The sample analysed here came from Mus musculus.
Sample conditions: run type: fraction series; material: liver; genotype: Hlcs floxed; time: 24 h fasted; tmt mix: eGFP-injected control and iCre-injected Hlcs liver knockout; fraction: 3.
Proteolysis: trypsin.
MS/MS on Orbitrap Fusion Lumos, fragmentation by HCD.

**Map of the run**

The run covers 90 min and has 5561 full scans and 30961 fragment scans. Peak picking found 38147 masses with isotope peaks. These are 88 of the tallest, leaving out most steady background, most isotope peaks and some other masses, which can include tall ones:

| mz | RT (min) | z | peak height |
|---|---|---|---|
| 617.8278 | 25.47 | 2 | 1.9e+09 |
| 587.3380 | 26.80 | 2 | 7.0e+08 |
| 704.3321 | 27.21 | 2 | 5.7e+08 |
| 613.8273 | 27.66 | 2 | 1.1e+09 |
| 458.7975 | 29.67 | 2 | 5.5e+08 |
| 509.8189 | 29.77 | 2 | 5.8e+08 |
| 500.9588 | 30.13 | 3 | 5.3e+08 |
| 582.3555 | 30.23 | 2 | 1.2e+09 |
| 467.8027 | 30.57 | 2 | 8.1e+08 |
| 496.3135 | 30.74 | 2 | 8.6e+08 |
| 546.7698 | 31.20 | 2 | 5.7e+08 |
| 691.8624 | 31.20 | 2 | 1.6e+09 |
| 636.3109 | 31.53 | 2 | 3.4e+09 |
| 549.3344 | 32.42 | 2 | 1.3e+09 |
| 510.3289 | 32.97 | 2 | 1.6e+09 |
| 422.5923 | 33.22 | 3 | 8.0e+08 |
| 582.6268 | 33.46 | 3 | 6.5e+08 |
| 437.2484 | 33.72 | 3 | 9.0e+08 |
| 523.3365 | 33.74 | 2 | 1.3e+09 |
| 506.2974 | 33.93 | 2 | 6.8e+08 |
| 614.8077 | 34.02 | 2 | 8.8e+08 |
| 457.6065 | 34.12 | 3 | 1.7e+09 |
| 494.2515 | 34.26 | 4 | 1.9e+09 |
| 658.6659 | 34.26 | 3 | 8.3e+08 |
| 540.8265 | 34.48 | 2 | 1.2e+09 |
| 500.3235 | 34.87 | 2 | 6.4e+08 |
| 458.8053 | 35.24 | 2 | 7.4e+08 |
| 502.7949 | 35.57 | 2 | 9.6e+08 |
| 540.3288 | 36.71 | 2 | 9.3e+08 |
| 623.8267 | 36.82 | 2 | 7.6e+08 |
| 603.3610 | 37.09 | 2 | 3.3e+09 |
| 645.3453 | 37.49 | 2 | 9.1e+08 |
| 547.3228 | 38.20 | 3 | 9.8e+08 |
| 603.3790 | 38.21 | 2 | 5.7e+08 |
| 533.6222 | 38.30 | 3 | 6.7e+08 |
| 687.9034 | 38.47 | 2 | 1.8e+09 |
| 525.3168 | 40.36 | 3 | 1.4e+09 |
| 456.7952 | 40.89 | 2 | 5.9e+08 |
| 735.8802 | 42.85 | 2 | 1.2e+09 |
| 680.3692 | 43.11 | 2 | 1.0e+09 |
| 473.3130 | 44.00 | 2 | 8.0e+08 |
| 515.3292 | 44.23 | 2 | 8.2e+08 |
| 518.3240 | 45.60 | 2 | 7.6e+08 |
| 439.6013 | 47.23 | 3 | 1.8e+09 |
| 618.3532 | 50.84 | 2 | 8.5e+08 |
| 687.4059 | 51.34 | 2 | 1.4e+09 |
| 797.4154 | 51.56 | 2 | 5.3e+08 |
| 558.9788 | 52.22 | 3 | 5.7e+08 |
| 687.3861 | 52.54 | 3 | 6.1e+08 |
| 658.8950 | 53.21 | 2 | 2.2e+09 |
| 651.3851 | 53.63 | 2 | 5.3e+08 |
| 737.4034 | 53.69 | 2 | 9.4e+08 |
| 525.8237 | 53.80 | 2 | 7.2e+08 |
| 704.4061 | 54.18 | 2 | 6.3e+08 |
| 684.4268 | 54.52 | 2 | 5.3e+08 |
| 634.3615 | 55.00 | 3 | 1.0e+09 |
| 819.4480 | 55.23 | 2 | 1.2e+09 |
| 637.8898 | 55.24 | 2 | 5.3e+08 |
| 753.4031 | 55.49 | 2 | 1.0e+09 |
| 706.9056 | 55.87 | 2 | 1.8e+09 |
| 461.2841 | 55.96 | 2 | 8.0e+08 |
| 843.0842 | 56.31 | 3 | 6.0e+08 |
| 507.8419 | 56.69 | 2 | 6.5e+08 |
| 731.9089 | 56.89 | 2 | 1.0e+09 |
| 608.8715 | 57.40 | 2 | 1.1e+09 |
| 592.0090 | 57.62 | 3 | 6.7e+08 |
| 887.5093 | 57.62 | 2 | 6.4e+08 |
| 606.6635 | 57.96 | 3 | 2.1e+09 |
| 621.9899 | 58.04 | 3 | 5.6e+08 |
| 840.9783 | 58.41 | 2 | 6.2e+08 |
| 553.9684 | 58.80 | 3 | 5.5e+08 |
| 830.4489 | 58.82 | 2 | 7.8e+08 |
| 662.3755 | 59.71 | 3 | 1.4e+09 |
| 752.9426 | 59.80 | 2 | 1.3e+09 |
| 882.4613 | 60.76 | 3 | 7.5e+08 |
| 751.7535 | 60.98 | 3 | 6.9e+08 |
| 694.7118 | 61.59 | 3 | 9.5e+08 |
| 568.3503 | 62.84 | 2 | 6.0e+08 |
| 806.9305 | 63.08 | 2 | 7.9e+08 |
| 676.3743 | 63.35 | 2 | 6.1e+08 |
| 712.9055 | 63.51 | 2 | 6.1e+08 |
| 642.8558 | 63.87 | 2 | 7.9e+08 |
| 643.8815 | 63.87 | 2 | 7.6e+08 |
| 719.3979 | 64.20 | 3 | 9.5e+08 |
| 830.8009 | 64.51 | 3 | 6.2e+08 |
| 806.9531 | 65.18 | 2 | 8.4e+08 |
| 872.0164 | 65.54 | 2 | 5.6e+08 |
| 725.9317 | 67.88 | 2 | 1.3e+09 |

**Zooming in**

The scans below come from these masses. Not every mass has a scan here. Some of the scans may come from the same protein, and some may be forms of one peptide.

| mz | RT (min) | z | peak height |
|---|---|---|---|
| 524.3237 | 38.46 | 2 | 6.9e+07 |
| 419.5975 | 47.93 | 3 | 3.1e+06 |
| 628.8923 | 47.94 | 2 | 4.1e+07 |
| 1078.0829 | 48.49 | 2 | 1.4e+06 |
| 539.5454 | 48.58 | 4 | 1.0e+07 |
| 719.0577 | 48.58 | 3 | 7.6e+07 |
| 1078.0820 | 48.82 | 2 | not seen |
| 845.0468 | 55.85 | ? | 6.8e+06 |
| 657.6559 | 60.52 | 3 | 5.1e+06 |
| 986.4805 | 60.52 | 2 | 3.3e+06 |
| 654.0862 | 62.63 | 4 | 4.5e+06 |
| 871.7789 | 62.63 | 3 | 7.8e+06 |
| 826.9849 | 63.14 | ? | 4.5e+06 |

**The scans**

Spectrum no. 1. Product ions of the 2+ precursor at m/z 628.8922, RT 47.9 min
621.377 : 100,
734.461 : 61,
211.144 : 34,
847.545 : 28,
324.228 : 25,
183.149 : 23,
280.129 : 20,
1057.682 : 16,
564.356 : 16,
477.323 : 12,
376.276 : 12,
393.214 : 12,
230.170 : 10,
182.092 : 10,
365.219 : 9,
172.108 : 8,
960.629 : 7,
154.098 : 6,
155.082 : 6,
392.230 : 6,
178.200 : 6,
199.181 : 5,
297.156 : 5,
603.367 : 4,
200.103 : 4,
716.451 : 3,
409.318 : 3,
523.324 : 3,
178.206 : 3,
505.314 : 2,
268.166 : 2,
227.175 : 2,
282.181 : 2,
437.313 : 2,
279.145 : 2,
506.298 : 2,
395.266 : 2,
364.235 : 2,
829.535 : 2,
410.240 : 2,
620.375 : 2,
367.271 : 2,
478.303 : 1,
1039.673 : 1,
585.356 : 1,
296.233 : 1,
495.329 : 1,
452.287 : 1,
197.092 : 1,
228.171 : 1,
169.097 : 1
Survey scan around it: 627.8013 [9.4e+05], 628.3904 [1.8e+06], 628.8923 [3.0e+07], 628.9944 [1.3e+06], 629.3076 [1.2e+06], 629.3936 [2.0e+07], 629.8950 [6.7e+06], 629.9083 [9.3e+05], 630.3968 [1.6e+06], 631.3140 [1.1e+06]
Likeliest peptide: QAPLLIGSTK[TMT6plex], very high, 99%
Protein: Fatty acid synthase (Fasn, P19096)
Explained peaks:
y4 621.377
y5 734.461
int PL 211.144
y6 847.545
int PLL 324.228
int PL-CO 183.149
b3-NH3 280.129
y8 1057.682
y3 564.356
y2 477.323
y1 376.276
b4-NH3 393.214
whole tag 230.170
b2-H2O 182.092
a2 172.108
y7 960.629
b4-H2O 392.230
int LL-CO 199.181
b3 297.156
y4-H2O 603.367
b2 200.103
y5-H2O 716.451
b5 523.324
b5-H2O 505.314
int LL 227.175
int APL 282.181
int PLLI 437.313
b3-H2O 279.145
b5-NH3 506.298
int APLL 395.266
y6-H2O 829.535
b4 410.240
precursor-NH3^2 620.375
y8-H2O 1039.673
a5 495.329
int AP 169.097

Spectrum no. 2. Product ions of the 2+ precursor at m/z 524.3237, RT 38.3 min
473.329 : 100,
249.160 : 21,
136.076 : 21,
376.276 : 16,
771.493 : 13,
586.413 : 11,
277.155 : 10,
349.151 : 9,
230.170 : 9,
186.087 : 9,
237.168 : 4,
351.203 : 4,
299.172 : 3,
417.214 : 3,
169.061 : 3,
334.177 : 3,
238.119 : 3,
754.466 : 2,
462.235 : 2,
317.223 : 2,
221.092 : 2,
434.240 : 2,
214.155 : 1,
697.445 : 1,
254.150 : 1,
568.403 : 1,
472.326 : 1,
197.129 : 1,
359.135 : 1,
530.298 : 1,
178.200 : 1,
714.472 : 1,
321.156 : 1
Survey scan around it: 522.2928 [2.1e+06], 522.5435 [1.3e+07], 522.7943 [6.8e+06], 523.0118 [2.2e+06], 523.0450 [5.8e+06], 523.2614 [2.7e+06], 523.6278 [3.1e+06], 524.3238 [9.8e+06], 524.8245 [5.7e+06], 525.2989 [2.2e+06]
Likeliest peptide: AGLYGLPK[TMT6plex], low, 45%
Protein: Fatty acid synthase (Fasn, P19096), if the peptide is right
Explained peaks:
y2 473.329
int LY-CO 249.160
imm. Y 136.076
y1 376.276
y3 586.413
int LY 277.155
whole tag 230.170
int GLY 334.177
b5 462.235
int YG 221.092
a5 434.240
a3 214.155
y3-H2O 568.403

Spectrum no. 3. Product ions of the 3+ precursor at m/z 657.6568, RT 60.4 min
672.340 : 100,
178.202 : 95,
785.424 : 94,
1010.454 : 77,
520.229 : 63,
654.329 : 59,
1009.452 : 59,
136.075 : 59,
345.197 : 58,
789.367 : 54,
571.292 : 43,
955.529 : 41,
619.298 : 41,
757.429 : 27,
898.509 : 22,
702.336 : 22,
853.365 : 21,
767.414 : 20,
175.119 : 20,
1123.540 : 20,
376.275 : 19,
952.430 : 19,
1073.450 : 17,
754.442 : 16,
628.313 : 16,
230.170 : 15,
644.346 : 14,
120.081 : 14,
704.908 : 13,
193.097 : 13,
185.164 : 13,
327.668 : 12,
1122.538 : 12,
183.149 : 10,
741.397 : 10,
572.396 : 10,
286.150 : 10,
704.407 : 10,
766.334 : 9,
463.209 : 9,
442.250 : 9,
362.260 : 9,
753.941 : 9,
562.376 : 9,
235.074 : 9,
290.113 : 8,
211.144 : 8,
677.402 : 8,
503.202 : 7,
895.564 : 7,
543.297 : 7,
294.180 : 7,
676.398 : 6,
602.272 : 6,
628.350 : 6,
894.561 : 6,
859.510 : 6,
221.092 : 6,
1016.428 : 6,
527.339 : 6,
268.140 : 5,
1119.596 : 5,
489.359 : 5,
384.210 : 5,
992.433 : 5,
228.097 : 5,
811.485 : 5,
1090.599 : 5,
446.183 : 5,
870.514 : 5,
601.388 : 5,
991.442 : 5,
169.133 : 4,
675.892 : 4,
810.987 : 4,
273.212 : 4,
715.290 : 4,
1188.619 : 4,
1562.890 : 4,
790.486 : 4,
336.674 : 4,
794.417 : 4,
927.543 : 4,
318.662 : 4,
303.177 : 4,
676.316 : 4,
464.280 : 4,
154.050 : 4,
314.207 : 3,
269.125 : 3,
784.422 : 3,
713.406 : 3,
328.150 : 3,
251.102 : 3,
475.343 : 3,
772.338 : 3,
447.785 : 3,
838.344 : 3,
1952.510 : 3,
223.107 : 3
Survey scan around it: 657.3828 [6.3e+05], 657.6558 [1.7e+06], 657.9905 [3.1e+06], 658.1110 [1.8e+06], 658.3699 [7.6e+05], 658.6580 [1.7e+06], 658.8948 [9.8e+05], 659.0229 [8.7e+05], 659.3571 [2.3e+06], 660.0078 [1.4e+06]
Likeliest peptide: [TMT6plex]-DPETLLGYSM[Oxidation]VGC[Carbamidomethyl]QR, very high, 99%
Protein: Fatty acid synthase (Fasn, P19096)
Explained peaks:
b4 672.340
b5 785.424
y4 520.229
b4-H2O 654.329
y9-CH4SO 1009.452
imm. Y 136.075
b1 345.197
y7-CH4SO 789.367
b3 571.292
b7 955.529
y5 619.298
a5 757.429
b6 898.509
y6-CH4SO 702.336
y7 853.365
b5-H2O 767.414
y1 175.119
y8-CH4SO 952.430
y9 1073.450
whole tag 230.170
a4 644.346
int GY-CO 193.097
y10-CH4SO 1122.538
y2-NH3 286.150
y6 766.334
y3 463.209
b2 442.250
int SM[Oxidation] 235.074
y4-NH3 503.202
a3 543.297
y5-NH3 602.272
int GY 221.092
y8 1016.428
y3-NH3 446.183
a6 870.514
y2 303.177
int PET 328.150
int YS 251.102
int YS-CO 223.107

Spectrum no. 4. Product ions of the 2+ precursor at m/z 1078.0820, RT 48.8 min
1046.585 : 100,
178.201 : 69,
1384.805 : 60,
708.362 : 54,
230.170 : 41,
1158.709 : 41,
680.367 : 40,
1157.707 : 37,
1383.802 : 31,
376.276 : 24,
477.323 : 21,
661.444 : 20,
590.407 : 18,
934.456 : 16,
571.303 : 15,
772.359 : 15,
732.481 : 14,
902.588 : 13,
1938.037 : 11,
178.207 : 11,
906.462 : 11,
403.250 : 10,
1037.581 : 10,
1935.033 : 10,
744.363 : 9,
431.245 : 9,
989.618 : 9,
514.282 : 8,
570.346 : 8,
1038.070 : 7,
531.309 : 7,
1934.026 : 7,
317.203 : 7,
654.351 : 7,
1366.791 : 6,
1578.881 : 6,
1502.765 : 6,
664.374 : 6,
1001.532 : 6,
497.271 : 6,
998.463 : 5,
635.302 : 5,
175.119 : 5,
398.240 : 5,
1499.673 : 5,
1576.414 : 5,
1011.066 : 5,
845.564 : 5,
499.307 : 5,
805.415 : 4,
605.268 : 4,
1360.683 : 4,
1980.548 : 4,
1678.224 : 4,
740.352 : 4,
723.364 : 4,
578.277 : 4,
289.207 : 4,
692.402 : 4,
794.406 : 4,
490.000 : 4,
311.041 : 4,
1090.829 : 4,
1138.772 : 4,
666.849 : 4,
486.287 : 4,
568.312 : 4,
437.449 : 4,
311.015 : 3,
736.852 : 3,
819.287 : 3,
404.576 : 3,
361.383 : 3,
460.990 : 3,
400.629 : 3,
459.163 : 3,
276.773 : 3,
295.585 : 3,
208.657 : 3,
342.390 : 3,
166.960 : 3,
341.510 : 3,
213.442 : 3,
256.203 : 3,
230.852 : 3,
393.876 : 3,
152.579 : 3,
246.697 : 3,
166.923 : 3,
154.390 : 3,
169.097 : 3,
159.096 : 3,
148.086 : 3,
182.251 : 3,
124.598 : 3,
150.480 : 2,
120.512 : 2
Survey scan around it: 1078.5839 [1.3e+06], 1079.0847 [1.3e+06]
Likeliest peptide: [TMT6plex]-SNM[Oxidation]GHPEPASGLAALTK[TMT6plex], very high, 99%
Protein: Fatty acid synthase (Fasn, P19096)
Explained peaks:
b5-CH4SO 708.362
whole tag 230.170
y10+i 1158.709
y10 1157.707
y12 1383.802
y1 376.276
y2 477.323
y4 661.444
y3 590.407
b7-CH4SO 934.456
b4-CH4SO 571.303
b5 772.359
y5 732.481
y7 902.588
a2 403.250
a5 744.363
b2 431.245
y8 989.618
b3-CH4SO 514.282
b1 317.203
int PASGLA 497.271
b7 998.463
b4 635.302
y6 845.564
b6-CH4SO 805.415
b3 578.277
a1 289.207
y12^2 692.402

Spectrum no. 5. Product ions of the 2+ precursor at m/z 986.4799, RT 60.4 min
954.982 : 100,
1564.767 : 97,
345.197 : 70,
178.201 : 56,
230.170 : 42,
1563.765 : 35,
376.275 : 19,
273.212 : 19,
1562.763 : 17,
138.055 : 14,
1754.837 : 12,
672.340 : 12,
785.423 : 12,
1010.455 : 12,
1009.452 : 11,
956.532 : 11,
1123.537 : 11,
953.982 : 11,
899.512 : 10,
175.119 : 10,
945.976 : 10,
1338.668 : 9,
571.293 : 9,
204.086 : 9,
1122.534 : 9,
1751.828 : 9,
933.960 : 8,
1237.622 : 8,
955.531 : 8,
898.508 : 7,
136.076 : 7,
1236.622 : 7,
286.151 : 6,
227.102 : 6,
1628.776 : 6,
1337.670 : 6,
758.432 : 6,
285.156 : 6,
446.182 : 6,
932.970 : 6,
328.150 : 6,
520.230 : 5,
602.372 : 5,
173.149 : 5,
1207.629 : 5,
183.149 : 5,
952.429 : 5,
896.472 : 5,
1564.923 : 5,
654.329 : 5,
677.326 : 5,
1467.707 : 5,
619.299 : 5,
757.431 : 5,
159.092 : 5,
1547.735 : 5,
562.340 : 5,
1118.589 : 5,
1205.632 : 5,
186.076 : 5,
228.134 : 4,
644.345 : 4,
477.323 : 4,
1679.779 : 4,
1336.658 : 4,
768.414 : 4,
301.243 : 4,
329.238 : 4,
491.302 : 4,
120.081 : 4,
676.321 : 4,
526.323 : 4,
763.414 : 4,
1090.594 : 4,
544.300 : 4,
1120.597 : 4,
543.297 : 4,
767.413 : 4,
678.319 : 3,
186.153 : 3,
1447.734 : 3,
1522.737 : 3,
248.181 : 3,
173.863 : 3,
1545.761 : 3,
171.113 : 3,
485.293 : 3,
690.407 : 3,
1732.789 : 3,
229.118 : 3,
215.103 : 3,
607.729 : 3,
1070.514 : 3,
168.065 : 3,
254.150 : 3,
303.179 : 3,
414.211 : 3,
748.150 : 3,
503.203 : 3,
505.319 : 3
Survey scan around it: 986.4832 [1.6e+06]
Likeliest peptide: [TMT6plex]-DPETLLGYSM[Oxidation]VGC[Carbamidomethyl]QR via the M+1 peak, very high, 99%
Protein: Fatty acid synthase (Fasn, P19096)
Explained peaks:
b1 345.197
whole tag 230.170
y14-CH4SO+i 1563.765
y14-CH4SO 1562.763
b4 672.340
b5 785.423
y9-CH4SO+i 1010.455
y9-CH4SO 1009.452
b7+i 956.532
y10-CH4SO+i 1123.537
precursor-CH4SO^2 953.982
b6+i 899.512
y1 175.119
b3 571.293
y10-CH4SO 1122.534
b7 955.531
b6 898.508
imm. Y 136.076
y2-NH3 286.151
a5+i 758.432
y3-NH3 446.182
y4 520.230
y8-CH4SO 952.429
b4-H2O 654.329
y5 619.299
a5 757.431
b8 1118.589
b9 1205.632
a4 644.345
b5-H2O+i 768.414
a8 1090.594
a3+i 544.300
a3 543.297
b5-H2O 767.413
y2 303.179
y4-NH3 503.203

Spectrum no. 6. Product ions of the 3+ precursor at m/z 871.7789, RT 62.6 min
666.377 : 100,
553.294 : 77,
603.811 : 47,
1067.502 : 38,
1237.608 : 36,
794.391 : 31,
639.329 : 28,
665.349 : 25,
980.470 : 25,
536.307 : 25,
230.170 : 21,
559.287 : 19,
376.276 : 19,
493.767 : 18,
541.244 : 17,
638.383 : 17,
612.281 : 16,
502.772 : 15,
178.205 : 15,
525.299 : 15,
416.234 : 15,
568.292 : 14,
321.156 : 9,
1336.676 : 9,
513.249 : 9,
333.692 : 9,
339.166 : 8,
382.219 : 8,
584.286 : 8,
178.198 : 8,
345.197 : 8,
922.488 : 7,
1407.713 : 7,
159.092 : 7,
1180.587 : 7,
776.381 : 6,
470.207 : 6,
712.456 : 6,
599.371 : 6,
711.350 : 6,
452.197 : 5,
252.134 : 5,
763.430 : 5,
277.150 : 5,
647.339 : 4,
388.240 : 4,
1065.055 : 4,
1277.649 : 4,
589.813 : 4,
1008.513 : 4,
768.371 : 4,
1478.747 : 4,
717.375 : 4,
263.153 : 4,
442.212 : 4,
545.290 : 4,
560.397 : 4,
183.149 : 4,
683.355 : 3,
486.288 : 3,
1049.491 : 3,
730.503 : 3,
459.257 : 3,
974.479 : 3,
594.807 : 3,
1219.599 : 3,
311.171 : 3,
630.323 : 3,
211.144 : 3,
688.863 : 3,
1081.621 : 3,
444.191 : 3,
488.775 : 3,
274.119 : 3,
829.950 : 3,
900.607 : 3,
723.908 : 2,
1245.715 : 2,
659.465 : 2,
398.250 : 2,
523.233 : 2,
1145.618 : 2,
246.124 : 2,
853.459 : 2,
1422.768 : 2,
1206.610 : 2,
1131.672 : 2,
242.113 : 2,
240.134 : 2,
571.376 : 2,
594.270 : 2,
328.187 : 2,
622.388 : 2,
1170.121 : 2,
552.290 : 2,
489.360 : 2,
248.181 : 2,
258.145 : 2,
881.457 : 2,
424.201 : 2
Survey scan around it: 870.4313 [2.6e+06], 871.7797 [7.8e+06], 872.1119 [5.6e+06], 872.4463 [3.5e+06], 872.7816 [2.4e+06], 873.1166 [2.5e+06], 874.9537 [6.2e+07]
Likeliest peptide: [TMT6plex]-DAHLPPGSMAAVGLSWEEC[Carbamidomethyl]K[TMT6plex], very high, 99%
Protein: Fatty acid synthase (Fasn, P19096)
Explained peaks:
b4 666.377
b3 553.294
b10^2 603.811
y6 1067.502
y8 1237.608
y4 794.391
b11^2 639.329
y3 665.349
y5 980.470
y2 536.307
whole tag 230.170
b9-H2O^2 559.287
y1 376.276
b8-H2O^2 493.767
int PPGSMA 541.244
a4 638.383
b8^2 502.772
a3 525.299
b2 416.234
b9^2 568.292
y9 1336.676
b4^2 333.692
int PPGS 339.166
b5^2 382.219
b1 345.197
y10 1407.713
imm. W 159.092
y7 1180.587
y4-H2O 776.381
int PPGSM 470.207
int PPG 252.134
b5 763.430
b3^2 277.150
y3-H2O 647.339
a2 388.240
b11 1277.649
y11 1478.747
b13^2 717.375
int LP-CO 183.149
y6-H2O 1049.491
b7^2 459.257
y16^2 974.479
b10-H2O^2 594.807
y8-H2O 1219.599
b11-H2O^2 630.323
int LP 211.144
b12^2 688.863
int PGSMA 444.191
int SW 274.119
int SW-CO 246.124
b10 1206.610
int PGS 242.113
int GLS-H2O 240.134
int GLS 258.145

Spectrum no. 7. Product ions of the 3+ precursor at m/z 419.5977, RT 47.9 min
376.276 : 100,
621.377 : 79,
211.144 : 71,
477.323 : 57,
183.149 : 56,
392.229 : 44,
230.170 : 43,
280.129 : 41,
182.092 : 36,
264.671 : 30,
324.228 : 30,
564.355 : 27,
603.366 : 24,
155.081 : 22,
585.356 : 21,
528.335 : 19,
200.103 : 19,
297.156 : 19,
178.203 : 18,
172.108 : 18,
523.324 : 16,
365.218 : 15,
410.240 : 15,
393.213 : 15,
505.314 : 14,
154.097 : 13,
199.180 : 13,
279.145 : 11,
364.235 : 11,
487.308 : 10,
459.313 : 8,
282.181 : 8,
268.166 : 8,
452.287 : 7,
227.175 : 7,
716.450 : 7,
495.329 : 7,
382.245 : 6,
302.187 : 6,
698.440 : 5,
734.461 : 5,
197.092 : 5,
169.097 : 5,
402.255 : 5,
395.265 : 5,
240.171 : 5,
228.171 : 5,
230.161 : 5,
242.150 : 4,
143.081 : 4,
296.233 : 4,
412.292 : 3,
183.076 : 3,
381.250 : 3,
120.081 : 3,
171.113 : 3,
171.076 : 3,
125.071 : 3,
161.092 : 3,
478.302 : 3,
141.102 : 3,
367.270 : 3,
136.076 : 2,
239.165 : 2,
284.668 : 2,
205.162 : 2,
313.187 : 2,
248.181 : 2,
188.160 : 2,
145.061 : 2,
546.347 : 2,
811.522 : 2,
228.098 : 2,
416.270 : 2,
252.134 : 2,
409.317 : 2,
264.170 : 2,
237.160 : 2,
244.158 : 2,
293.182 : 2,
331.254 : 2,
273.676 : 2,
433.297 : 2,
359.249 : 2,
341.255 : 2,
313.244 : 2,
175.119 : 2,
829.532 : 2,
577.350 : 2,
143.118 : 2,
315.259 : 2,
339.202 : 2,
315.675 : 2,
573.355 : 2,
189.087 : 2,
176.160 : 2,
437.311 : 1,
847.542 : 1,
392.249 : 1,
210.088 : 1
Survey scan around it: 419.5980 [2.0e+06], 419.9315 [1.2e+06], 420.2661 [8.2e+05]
The same neutral mass as scan 1, in a different charge state and at about the same time. The peaks in common include that scan's b4, b5, y1, y2, y3, y4, y5 and y6.
Likeliest peptide: QAPLLIGSTK[TMT6plex], very high, 99%
Protein: Fatty acid synthase (Fasn, P19096)
Explained peaks:
y1 376.276
y4 621.377
int PL 211.144
y2 477.323
int PL-CO 183.149
b4-H2O 392.229
whole tag 230.170
b3-NH3 280.129
b2-H2O 182.092
int PLL 324.228
y3 564.355
y4-H2O 603.366
b2 200.103
b3 297.156
a2 172.108
b5 523.324
b4 410.240
b4-NH3 393.213
b5-H2O 505.314
int LL-CO 199.180
b3-H2O 279.145
y2-H2O 459.313
int APL 282.181
int LL 227.175
y5-H2O 716.450
a5 495.329
a4 382.245
y4-H2O^2 302.187
y5 734.461
int AP 169.097
int APLL 395.265
y2-H2O^2 230.161
b2-NH3 183.076
int IG 171.113
int ST-H2O 171.076
int ST-CO 161.092
int AP-CO 141.102
y2^2 239.165
int GS 145.061
y3-H2O 546.347
y3-H2O^2 273.676
y1-NH3 359.249
y6-H2O 829.532
int IG-CO 143.118
int ST 189.087
int PLLI 437.311
y6 847.542

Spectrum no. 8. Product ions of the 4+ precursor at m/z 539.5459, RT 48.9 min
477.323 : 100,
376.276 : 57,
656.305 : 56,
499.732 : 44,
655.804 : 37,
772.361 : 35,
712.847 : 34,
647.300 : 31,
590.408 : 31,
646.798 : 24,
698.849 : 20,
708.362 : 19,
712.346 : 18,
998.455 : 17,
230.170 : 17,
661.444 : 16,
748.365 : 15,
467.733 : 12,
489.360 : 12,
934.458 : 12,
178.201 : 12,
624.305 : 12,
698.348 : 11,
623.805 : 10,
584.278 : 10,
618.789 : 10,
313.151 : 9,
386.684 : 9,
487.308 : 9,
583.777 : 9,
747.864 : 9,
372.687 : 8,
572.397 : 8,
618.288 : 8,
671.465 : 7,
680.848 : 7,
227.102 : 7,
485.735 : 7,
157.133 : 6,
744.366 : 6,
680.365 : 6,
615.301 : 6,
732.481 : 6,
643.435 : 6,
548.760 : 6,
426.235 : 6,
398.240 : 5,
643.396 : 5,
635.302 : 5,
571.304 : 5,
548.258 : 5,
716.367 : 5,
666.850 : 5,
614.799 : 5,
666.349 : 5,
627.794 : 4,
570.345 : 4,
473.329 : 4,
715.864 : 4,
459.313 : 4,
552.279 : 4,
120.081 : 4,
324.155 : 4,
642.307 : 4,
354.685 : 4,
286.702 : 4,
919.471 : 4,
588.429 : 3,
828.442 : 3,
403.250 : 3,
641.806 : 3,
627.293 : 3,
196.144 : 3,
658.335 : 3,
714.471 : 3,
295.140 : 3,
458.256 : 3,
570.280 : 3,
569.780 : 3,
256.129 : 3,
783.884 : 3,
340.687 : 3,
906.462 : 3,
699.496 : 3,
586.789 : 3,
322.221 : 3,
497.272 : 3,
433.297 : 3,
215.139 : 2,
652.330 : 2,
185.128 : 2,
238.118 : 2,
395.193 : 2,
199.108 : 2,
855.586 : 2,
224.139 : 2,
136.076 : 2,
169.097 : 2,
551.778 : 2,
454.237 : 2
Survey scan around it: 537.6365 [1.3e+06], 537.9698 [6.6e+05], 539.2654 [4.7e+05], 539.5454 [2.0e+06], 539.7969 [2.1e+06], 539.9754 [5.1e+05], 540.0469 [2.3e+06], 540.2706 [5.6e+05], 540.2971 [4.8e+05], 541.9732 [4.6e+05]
The same neutral mass as scan 4, in a different charge state and at about the same time. Shared peaks include that scan's b4, b5, b7, y1, y2, y3, y4 and y5.
Likeliest peptide: [TMT6plex]-SNM[Oxidation]GHPEPASGLAALTK[TMT6plex], very high, 99%
Protein: Fatty acid synthase (Fasn, P19096)
Explained peaks:
y2 477.323
y1 376.276
b11^2+i 656.305
b7^2 499.732
b11^2 655.804
b5 772.361
b11-H2O^2+i 647.300
y3 590.408
b11-H2O^2 646.798
b5-CH4SO 708.362
b12^2 712.346
b7 998.455
whole tag 230.170
y4 661.444
b13^2+i 748.365
b7-CH4SO 934.458
b9^2+i 584.278
int PASG 313.151
b5^2 386.684
b9^2 583.777
b13^2 747.864
y3-H2O 572.397
int PE 227.102
int LA-CO 157.133
a5 744.366
y5 732.481
y4-H2O 643.435
b8^2+i 548.760
int PASGL 426.235
b4 635.302
b4-CH4SO 571.304
b8^2 548.258
b10^2+i 627.794
y2-H2O 459.313
int PEP 324.155
y3-H2O^2 286.702
a2 403.250
b10^2 627.293
y5-H2O 714.471
int PAS 256.129
y4-H2O^2 322.221
int PASGLA 497.272
int LT 215.139
int LA 185.128
int PAS-H2O 238.118
int PEPA 395.193
int PE-CO 199.108
int PA 169.097

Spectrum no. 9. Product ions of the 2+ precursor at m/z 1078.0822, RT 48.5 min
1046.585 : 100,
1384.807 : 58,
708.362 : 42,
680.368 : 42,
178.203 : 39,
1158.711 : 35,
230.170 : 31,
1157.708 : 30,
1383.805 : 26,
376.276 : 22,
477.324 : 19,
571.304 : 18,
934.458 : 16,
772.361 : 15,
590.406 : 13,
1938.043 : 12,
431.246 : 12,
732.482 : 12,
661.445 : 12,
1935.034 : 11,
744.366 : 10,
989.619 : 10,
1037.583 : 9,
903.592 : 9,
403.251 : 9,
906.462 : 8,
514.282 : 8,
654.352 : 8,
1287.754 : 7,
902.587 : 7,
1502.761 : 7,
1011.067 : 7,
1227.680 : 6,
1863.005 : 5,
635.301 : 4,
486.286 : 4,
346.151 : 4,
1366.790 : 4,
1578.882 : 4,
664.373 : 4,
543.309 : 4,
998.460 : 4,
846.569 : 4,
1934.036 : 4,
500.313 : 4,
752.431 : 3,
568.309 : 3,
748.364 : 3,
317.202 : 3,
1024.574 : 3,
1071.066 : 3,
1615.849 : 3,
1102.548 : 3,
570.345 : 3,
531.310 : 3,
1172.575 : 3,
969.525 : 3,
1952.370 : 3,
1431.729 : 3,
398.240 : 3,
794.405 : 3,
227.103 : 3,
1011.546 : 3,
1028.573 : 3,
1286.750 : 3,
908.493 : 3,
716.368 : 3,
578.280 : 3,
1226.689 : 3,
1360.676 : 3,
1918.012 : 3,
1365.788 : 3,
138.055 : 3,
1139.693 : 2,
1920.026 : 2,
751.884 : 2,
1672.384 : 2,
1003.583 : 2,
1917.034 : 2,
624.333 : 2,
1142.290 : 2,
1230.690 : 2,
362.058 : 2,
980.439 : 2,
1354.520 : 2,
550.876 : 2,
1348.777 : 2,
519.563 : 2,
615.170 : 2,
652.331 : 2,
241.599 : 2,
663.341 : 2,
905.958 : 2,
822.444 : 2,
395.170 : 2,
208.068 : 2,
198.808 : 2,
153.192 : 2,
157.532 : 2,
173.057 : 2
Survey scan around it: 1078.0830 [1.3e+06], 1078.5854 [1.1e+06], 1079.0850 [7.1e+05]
Same precursor as scan 4 and at about the same time. Recurring here: that scan's y2, y3, y4, y5, y7, y8, y10 and y12.
Likeliest peptide: [TMT6plex]-SNM[Oxidation]GHPEPASGLAALTK[TMT6plex], very high, 99%
Protein: Fatty acid synthase (Fasn, P19096)
Explained peaks:
b5-CH4SO 708.362
y10+i 1158.711
whole tag 230.170
y10 1157.708
y12 1383.805
y1 376.276
y2 477.324
b4-CH4SO 571.304
b7-CH4SO 934.458
b5 772.361
y3 590.406
b2 431.246
y5 732.482
y4 661.445
a5 744.366
y8 989.619
a2 403.251
b3-CH4SO 514.282
y7 902.587
b4 635.301
y12-NH3 1366.790
b7 998.460
b1 317.202
b9-CH4SO 1102.548
y11 1286.750
b3 578.280
y12-H2O 1365.788
y10-H2O 1139.693
b7-H2O 980.439

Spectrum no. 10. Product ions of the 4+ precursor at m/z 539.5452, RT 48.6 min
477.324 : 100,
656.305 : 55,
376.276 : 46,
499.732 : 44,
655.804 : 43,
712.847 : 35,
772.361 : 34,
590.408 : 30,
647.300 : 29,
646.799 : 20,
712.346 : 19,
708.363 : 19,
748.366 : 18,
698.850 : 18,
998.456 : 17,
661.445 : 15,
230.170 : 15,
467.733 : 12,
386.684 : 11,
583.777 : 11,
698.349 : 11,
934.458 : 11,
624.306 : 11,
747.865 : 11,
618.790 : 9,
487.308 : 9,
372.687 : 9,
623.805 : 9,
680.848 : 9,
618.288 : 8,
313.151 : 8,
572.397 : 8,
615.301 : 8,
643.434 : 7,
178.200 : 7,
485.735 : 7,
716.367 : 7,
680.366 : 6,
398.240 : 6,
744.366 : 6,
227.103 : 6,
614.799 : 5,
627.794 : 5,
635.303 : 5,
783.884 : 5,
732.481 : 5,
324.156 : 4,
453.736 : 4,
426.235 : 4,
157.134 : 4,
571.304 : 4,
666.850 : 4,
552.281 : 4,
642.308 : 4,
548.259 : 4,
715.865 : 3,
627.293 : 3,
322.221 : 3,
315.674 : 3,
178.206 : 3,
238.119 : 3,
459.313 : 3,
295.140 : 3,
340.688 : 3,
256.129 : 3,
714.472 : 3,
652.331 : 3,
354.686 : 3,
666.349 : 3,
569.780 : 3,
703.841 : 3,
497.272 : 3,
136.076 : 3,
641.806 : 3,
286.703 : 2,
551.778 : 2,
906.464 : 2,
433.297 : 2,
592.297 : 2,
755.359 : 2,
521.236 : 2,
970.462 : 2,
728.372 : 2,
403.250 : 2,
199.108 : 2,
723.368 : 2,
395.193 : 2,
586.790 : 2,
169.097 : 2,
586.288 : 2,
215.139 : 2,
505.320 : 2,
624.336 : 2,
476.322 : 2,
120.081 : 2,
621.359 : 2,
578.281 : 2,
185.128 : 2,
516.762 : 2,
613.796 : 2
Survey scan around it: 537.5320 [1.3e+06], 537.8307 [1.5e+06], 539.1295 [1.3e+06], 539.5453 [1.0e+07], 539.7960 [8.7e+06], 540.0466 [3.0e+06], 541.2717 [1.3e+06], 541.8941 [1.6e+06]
Same neutral mass as scan 9, at another charge and at about the same time. Recurring here: scan 9's b4, b5, b7, y1, y2, y3, y4 and y5.
Likeliest peptide: [TMT6plex]-SNM[Oxidation]GHPEPASGLAALTK[TMT6plex], very high, 99%
Protein: Fatty acid synthase (Fasn, P19096)
Explained peaks:
y2 477.324
b11^2+i 656.305
y1 376.276
b7^2 499.732
b11^2 655.804
b5 772.361
y3 590.408
b11-H2O^2+i 647.300
b11-H2O^2 646.799
b12^2 712.346
b5-CH4SO 708.363
b13^2+i 748.366
b7 998.456
y4 661.445
whole tag 230.170
b5^2 386.684
b9^2 583.777
b7-CH4SO 934.458
b13^2 747.865
int PASG 313.151
y3-H2O 572.397
y4-H2O 643.434
a5 744.366
int PE 227.103
b4 635.303
y5 732.481
int PEP 324.156
int PASGL 426.235
int LA-CO 157.134
b4-CH4SO 571.304
b8^2 548.259
b10^2 627.293
y4-H2O^2 322.221
int PAS-H2O 238.119
y2-H2O 459.313
int PAS 256.129
y5-H2O 714.472
int PASGLA 497.272
y3-H2O^2 286.703
a7 970.462
a2 403.250
int PE-CO 199.108
int PEPA 395.193
int PA 169.097
int LT 215.139
b3 578.281
int LA 185.128

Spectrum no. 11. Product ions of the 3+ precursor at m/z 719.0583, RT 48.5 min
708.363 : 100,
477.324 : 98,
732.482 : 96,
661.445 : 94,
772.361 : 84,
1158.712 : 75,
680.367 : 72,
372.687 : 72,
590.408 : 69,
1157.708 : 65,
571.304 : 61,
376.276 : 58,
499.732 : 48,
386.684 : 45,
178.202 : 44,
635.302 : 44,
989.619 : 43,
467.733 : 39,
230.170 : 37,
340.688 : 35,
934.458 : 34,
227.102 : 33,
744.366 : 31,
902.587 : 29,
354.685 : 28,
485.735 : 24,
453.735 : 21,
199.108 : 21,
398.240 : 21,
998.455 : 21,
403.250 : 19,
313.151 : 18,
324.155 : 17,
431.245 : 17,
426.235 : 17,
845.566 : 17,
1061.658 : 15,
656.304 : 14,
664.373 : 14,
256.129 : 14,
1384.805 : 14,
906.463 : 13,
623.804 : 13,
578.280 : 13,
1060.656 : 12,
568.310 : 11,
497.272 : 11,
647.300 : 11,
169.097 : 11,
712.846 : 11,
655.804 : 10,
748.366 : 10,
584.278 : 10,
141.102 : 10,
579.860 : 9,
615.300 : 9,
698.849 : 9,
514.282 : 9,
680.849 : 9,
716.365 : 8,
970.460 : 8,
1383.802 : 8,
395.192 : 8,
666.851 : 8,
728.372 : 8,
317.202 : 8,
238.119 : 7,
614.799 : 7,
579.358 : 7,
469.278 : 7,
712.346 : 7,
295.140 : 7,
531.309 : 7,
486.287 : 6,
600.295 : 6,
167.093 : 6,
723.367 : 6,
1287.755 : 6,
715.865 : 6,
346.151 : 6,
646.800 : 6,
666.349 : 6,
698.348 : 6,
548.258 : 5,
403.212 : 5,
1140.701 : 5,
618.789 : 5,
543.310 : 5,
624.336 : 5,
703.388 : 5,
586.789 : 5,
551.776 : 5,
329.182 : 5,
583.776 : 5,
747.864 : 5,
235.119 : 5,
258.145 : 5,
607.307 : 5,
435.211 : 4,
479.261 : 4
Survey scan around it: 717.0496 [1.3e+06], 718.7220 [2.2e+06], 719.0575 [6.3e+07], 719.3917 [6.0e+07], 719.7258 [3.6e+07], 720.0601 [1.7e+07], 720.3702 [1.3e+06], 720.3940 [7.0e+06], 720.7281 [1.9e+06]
Same neutral mass as scan 10, in a different charge state and at about the same time. Shared peaks include scan 10's b11^2, b12^2, b13^2, y1, y2, y3, y4 and y5.
Likeliest peptide: [TMT6plex]-SNM[Oxidation]GHPEPASGLAALTK[TMT6plex], very high, 99%
Protein: Fatty acid synthase (Fasn, P19096)
Explained peaks:
b5-CH4SO 708.363
y2 477.324
y5 732.482
y4 661.445
b5 772.361
y10+i 1158.712
y3 590.408
y10 1157.708
b4-CH4SO 571.304
y1 376.276
b7^2 499.732
b5^2 386.684
b4 635.302
y8 989.619
whole tag 230.170
b7-CH4SO 934.458
int PE 227.102
a5 744.366
y7 902.587
int PE-CO 199.108
b7 998.455
a2 403.250
int PASG 313.151
int PEP 324.155
b2 431.245
int PASGL 426.235
y6 845.566
y9+i 1061.658
b11^2+i 656.304
int PAS 256.129
b3 578.280
y9 1060.656
int PASGLA 497.272
int PA 169.097
b12^2+i 712.846
b11^2 655.804
int PA-CO 141.102
y10^2+i 579.860
b3-CH4SO 514.282
a7 970.460
y12 1383.802
int PEPA 395.192
b1 317.202
int PAS-H2O 238.119
y10^2 579.358
b12^2 712.346
b11-H2O^2 646.800
b8^2 548.258
int ASGL 329.182
b9^2 583.776
b13^2 747.864
int HP 235.119
int SGL 258.145
a4 607.307
b6^2 435.211

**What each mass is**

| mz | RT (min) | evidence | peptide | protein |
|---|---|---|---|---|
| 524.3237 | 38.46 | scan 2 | AGLYGLPK[TMT6plex] (only a guess) | Fasn, if the peptide is right |
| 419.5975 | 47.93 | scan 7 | QAPLLIGSTK[TMT6plex] | Fasn |
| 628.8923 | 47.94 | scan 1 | QAPLLIGSTK[TMT6plex] | Fasn |
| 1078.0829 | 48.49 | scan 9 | [TMT6plex]-SNM[Oxidation]GHPEPASGLAALTK[TMT6plex] | Fasn |
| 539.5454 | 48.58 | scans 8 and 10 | [TMT6plex]-SNM[Oxidation]GHPEPASGLAALTK[TMT6plex] | Fasn |
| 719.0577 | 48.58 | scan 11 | [TMT6plex]-SNM[Oxidation]GHPEPASGLAALTK[TMT6plex] | Fasn |
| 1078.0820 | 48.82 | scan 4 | [TMT6plex]-SNM[Oxidation]GHPEPASGLAALTK[TMT6plex] | Fasn |
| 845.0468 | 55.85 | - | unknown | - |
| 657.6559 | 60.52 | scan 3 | [TMT6plex]-DPETLLGYSM[Oxidation]VGC[Carbamidomethyl]QR | Fasn |
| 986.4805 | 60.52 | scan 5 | [TMT6plex]-DPETLLGYSM[Oxidation]VGC[Carbamidomethyl]QR via the M+1 peak | Fasn |
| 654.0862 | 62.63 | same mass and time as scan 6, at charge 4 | [TMT6plex]-DAHLPPGSMAAVGLSWEEC[Carbamidomethyl]K[TMT6plex] | Fasn |
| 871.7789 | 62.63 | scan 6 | [TMT6plex]-DAHLPPGSMAAVGLSWEEC[Carbamidomethyl]K[TMT6plex] | Fasn |
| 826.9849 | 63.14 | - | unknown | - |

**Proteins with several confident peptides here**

- Scans 1, 3, 4, 5, 6, 7, 8, 9, 10 and 11: 4 peptides of Fatty acid synthase (Fasn, P19096). These scans cover residues 123-137, 317-343 and 612-631 of its 2504 residues. Scan 2 may belong here too.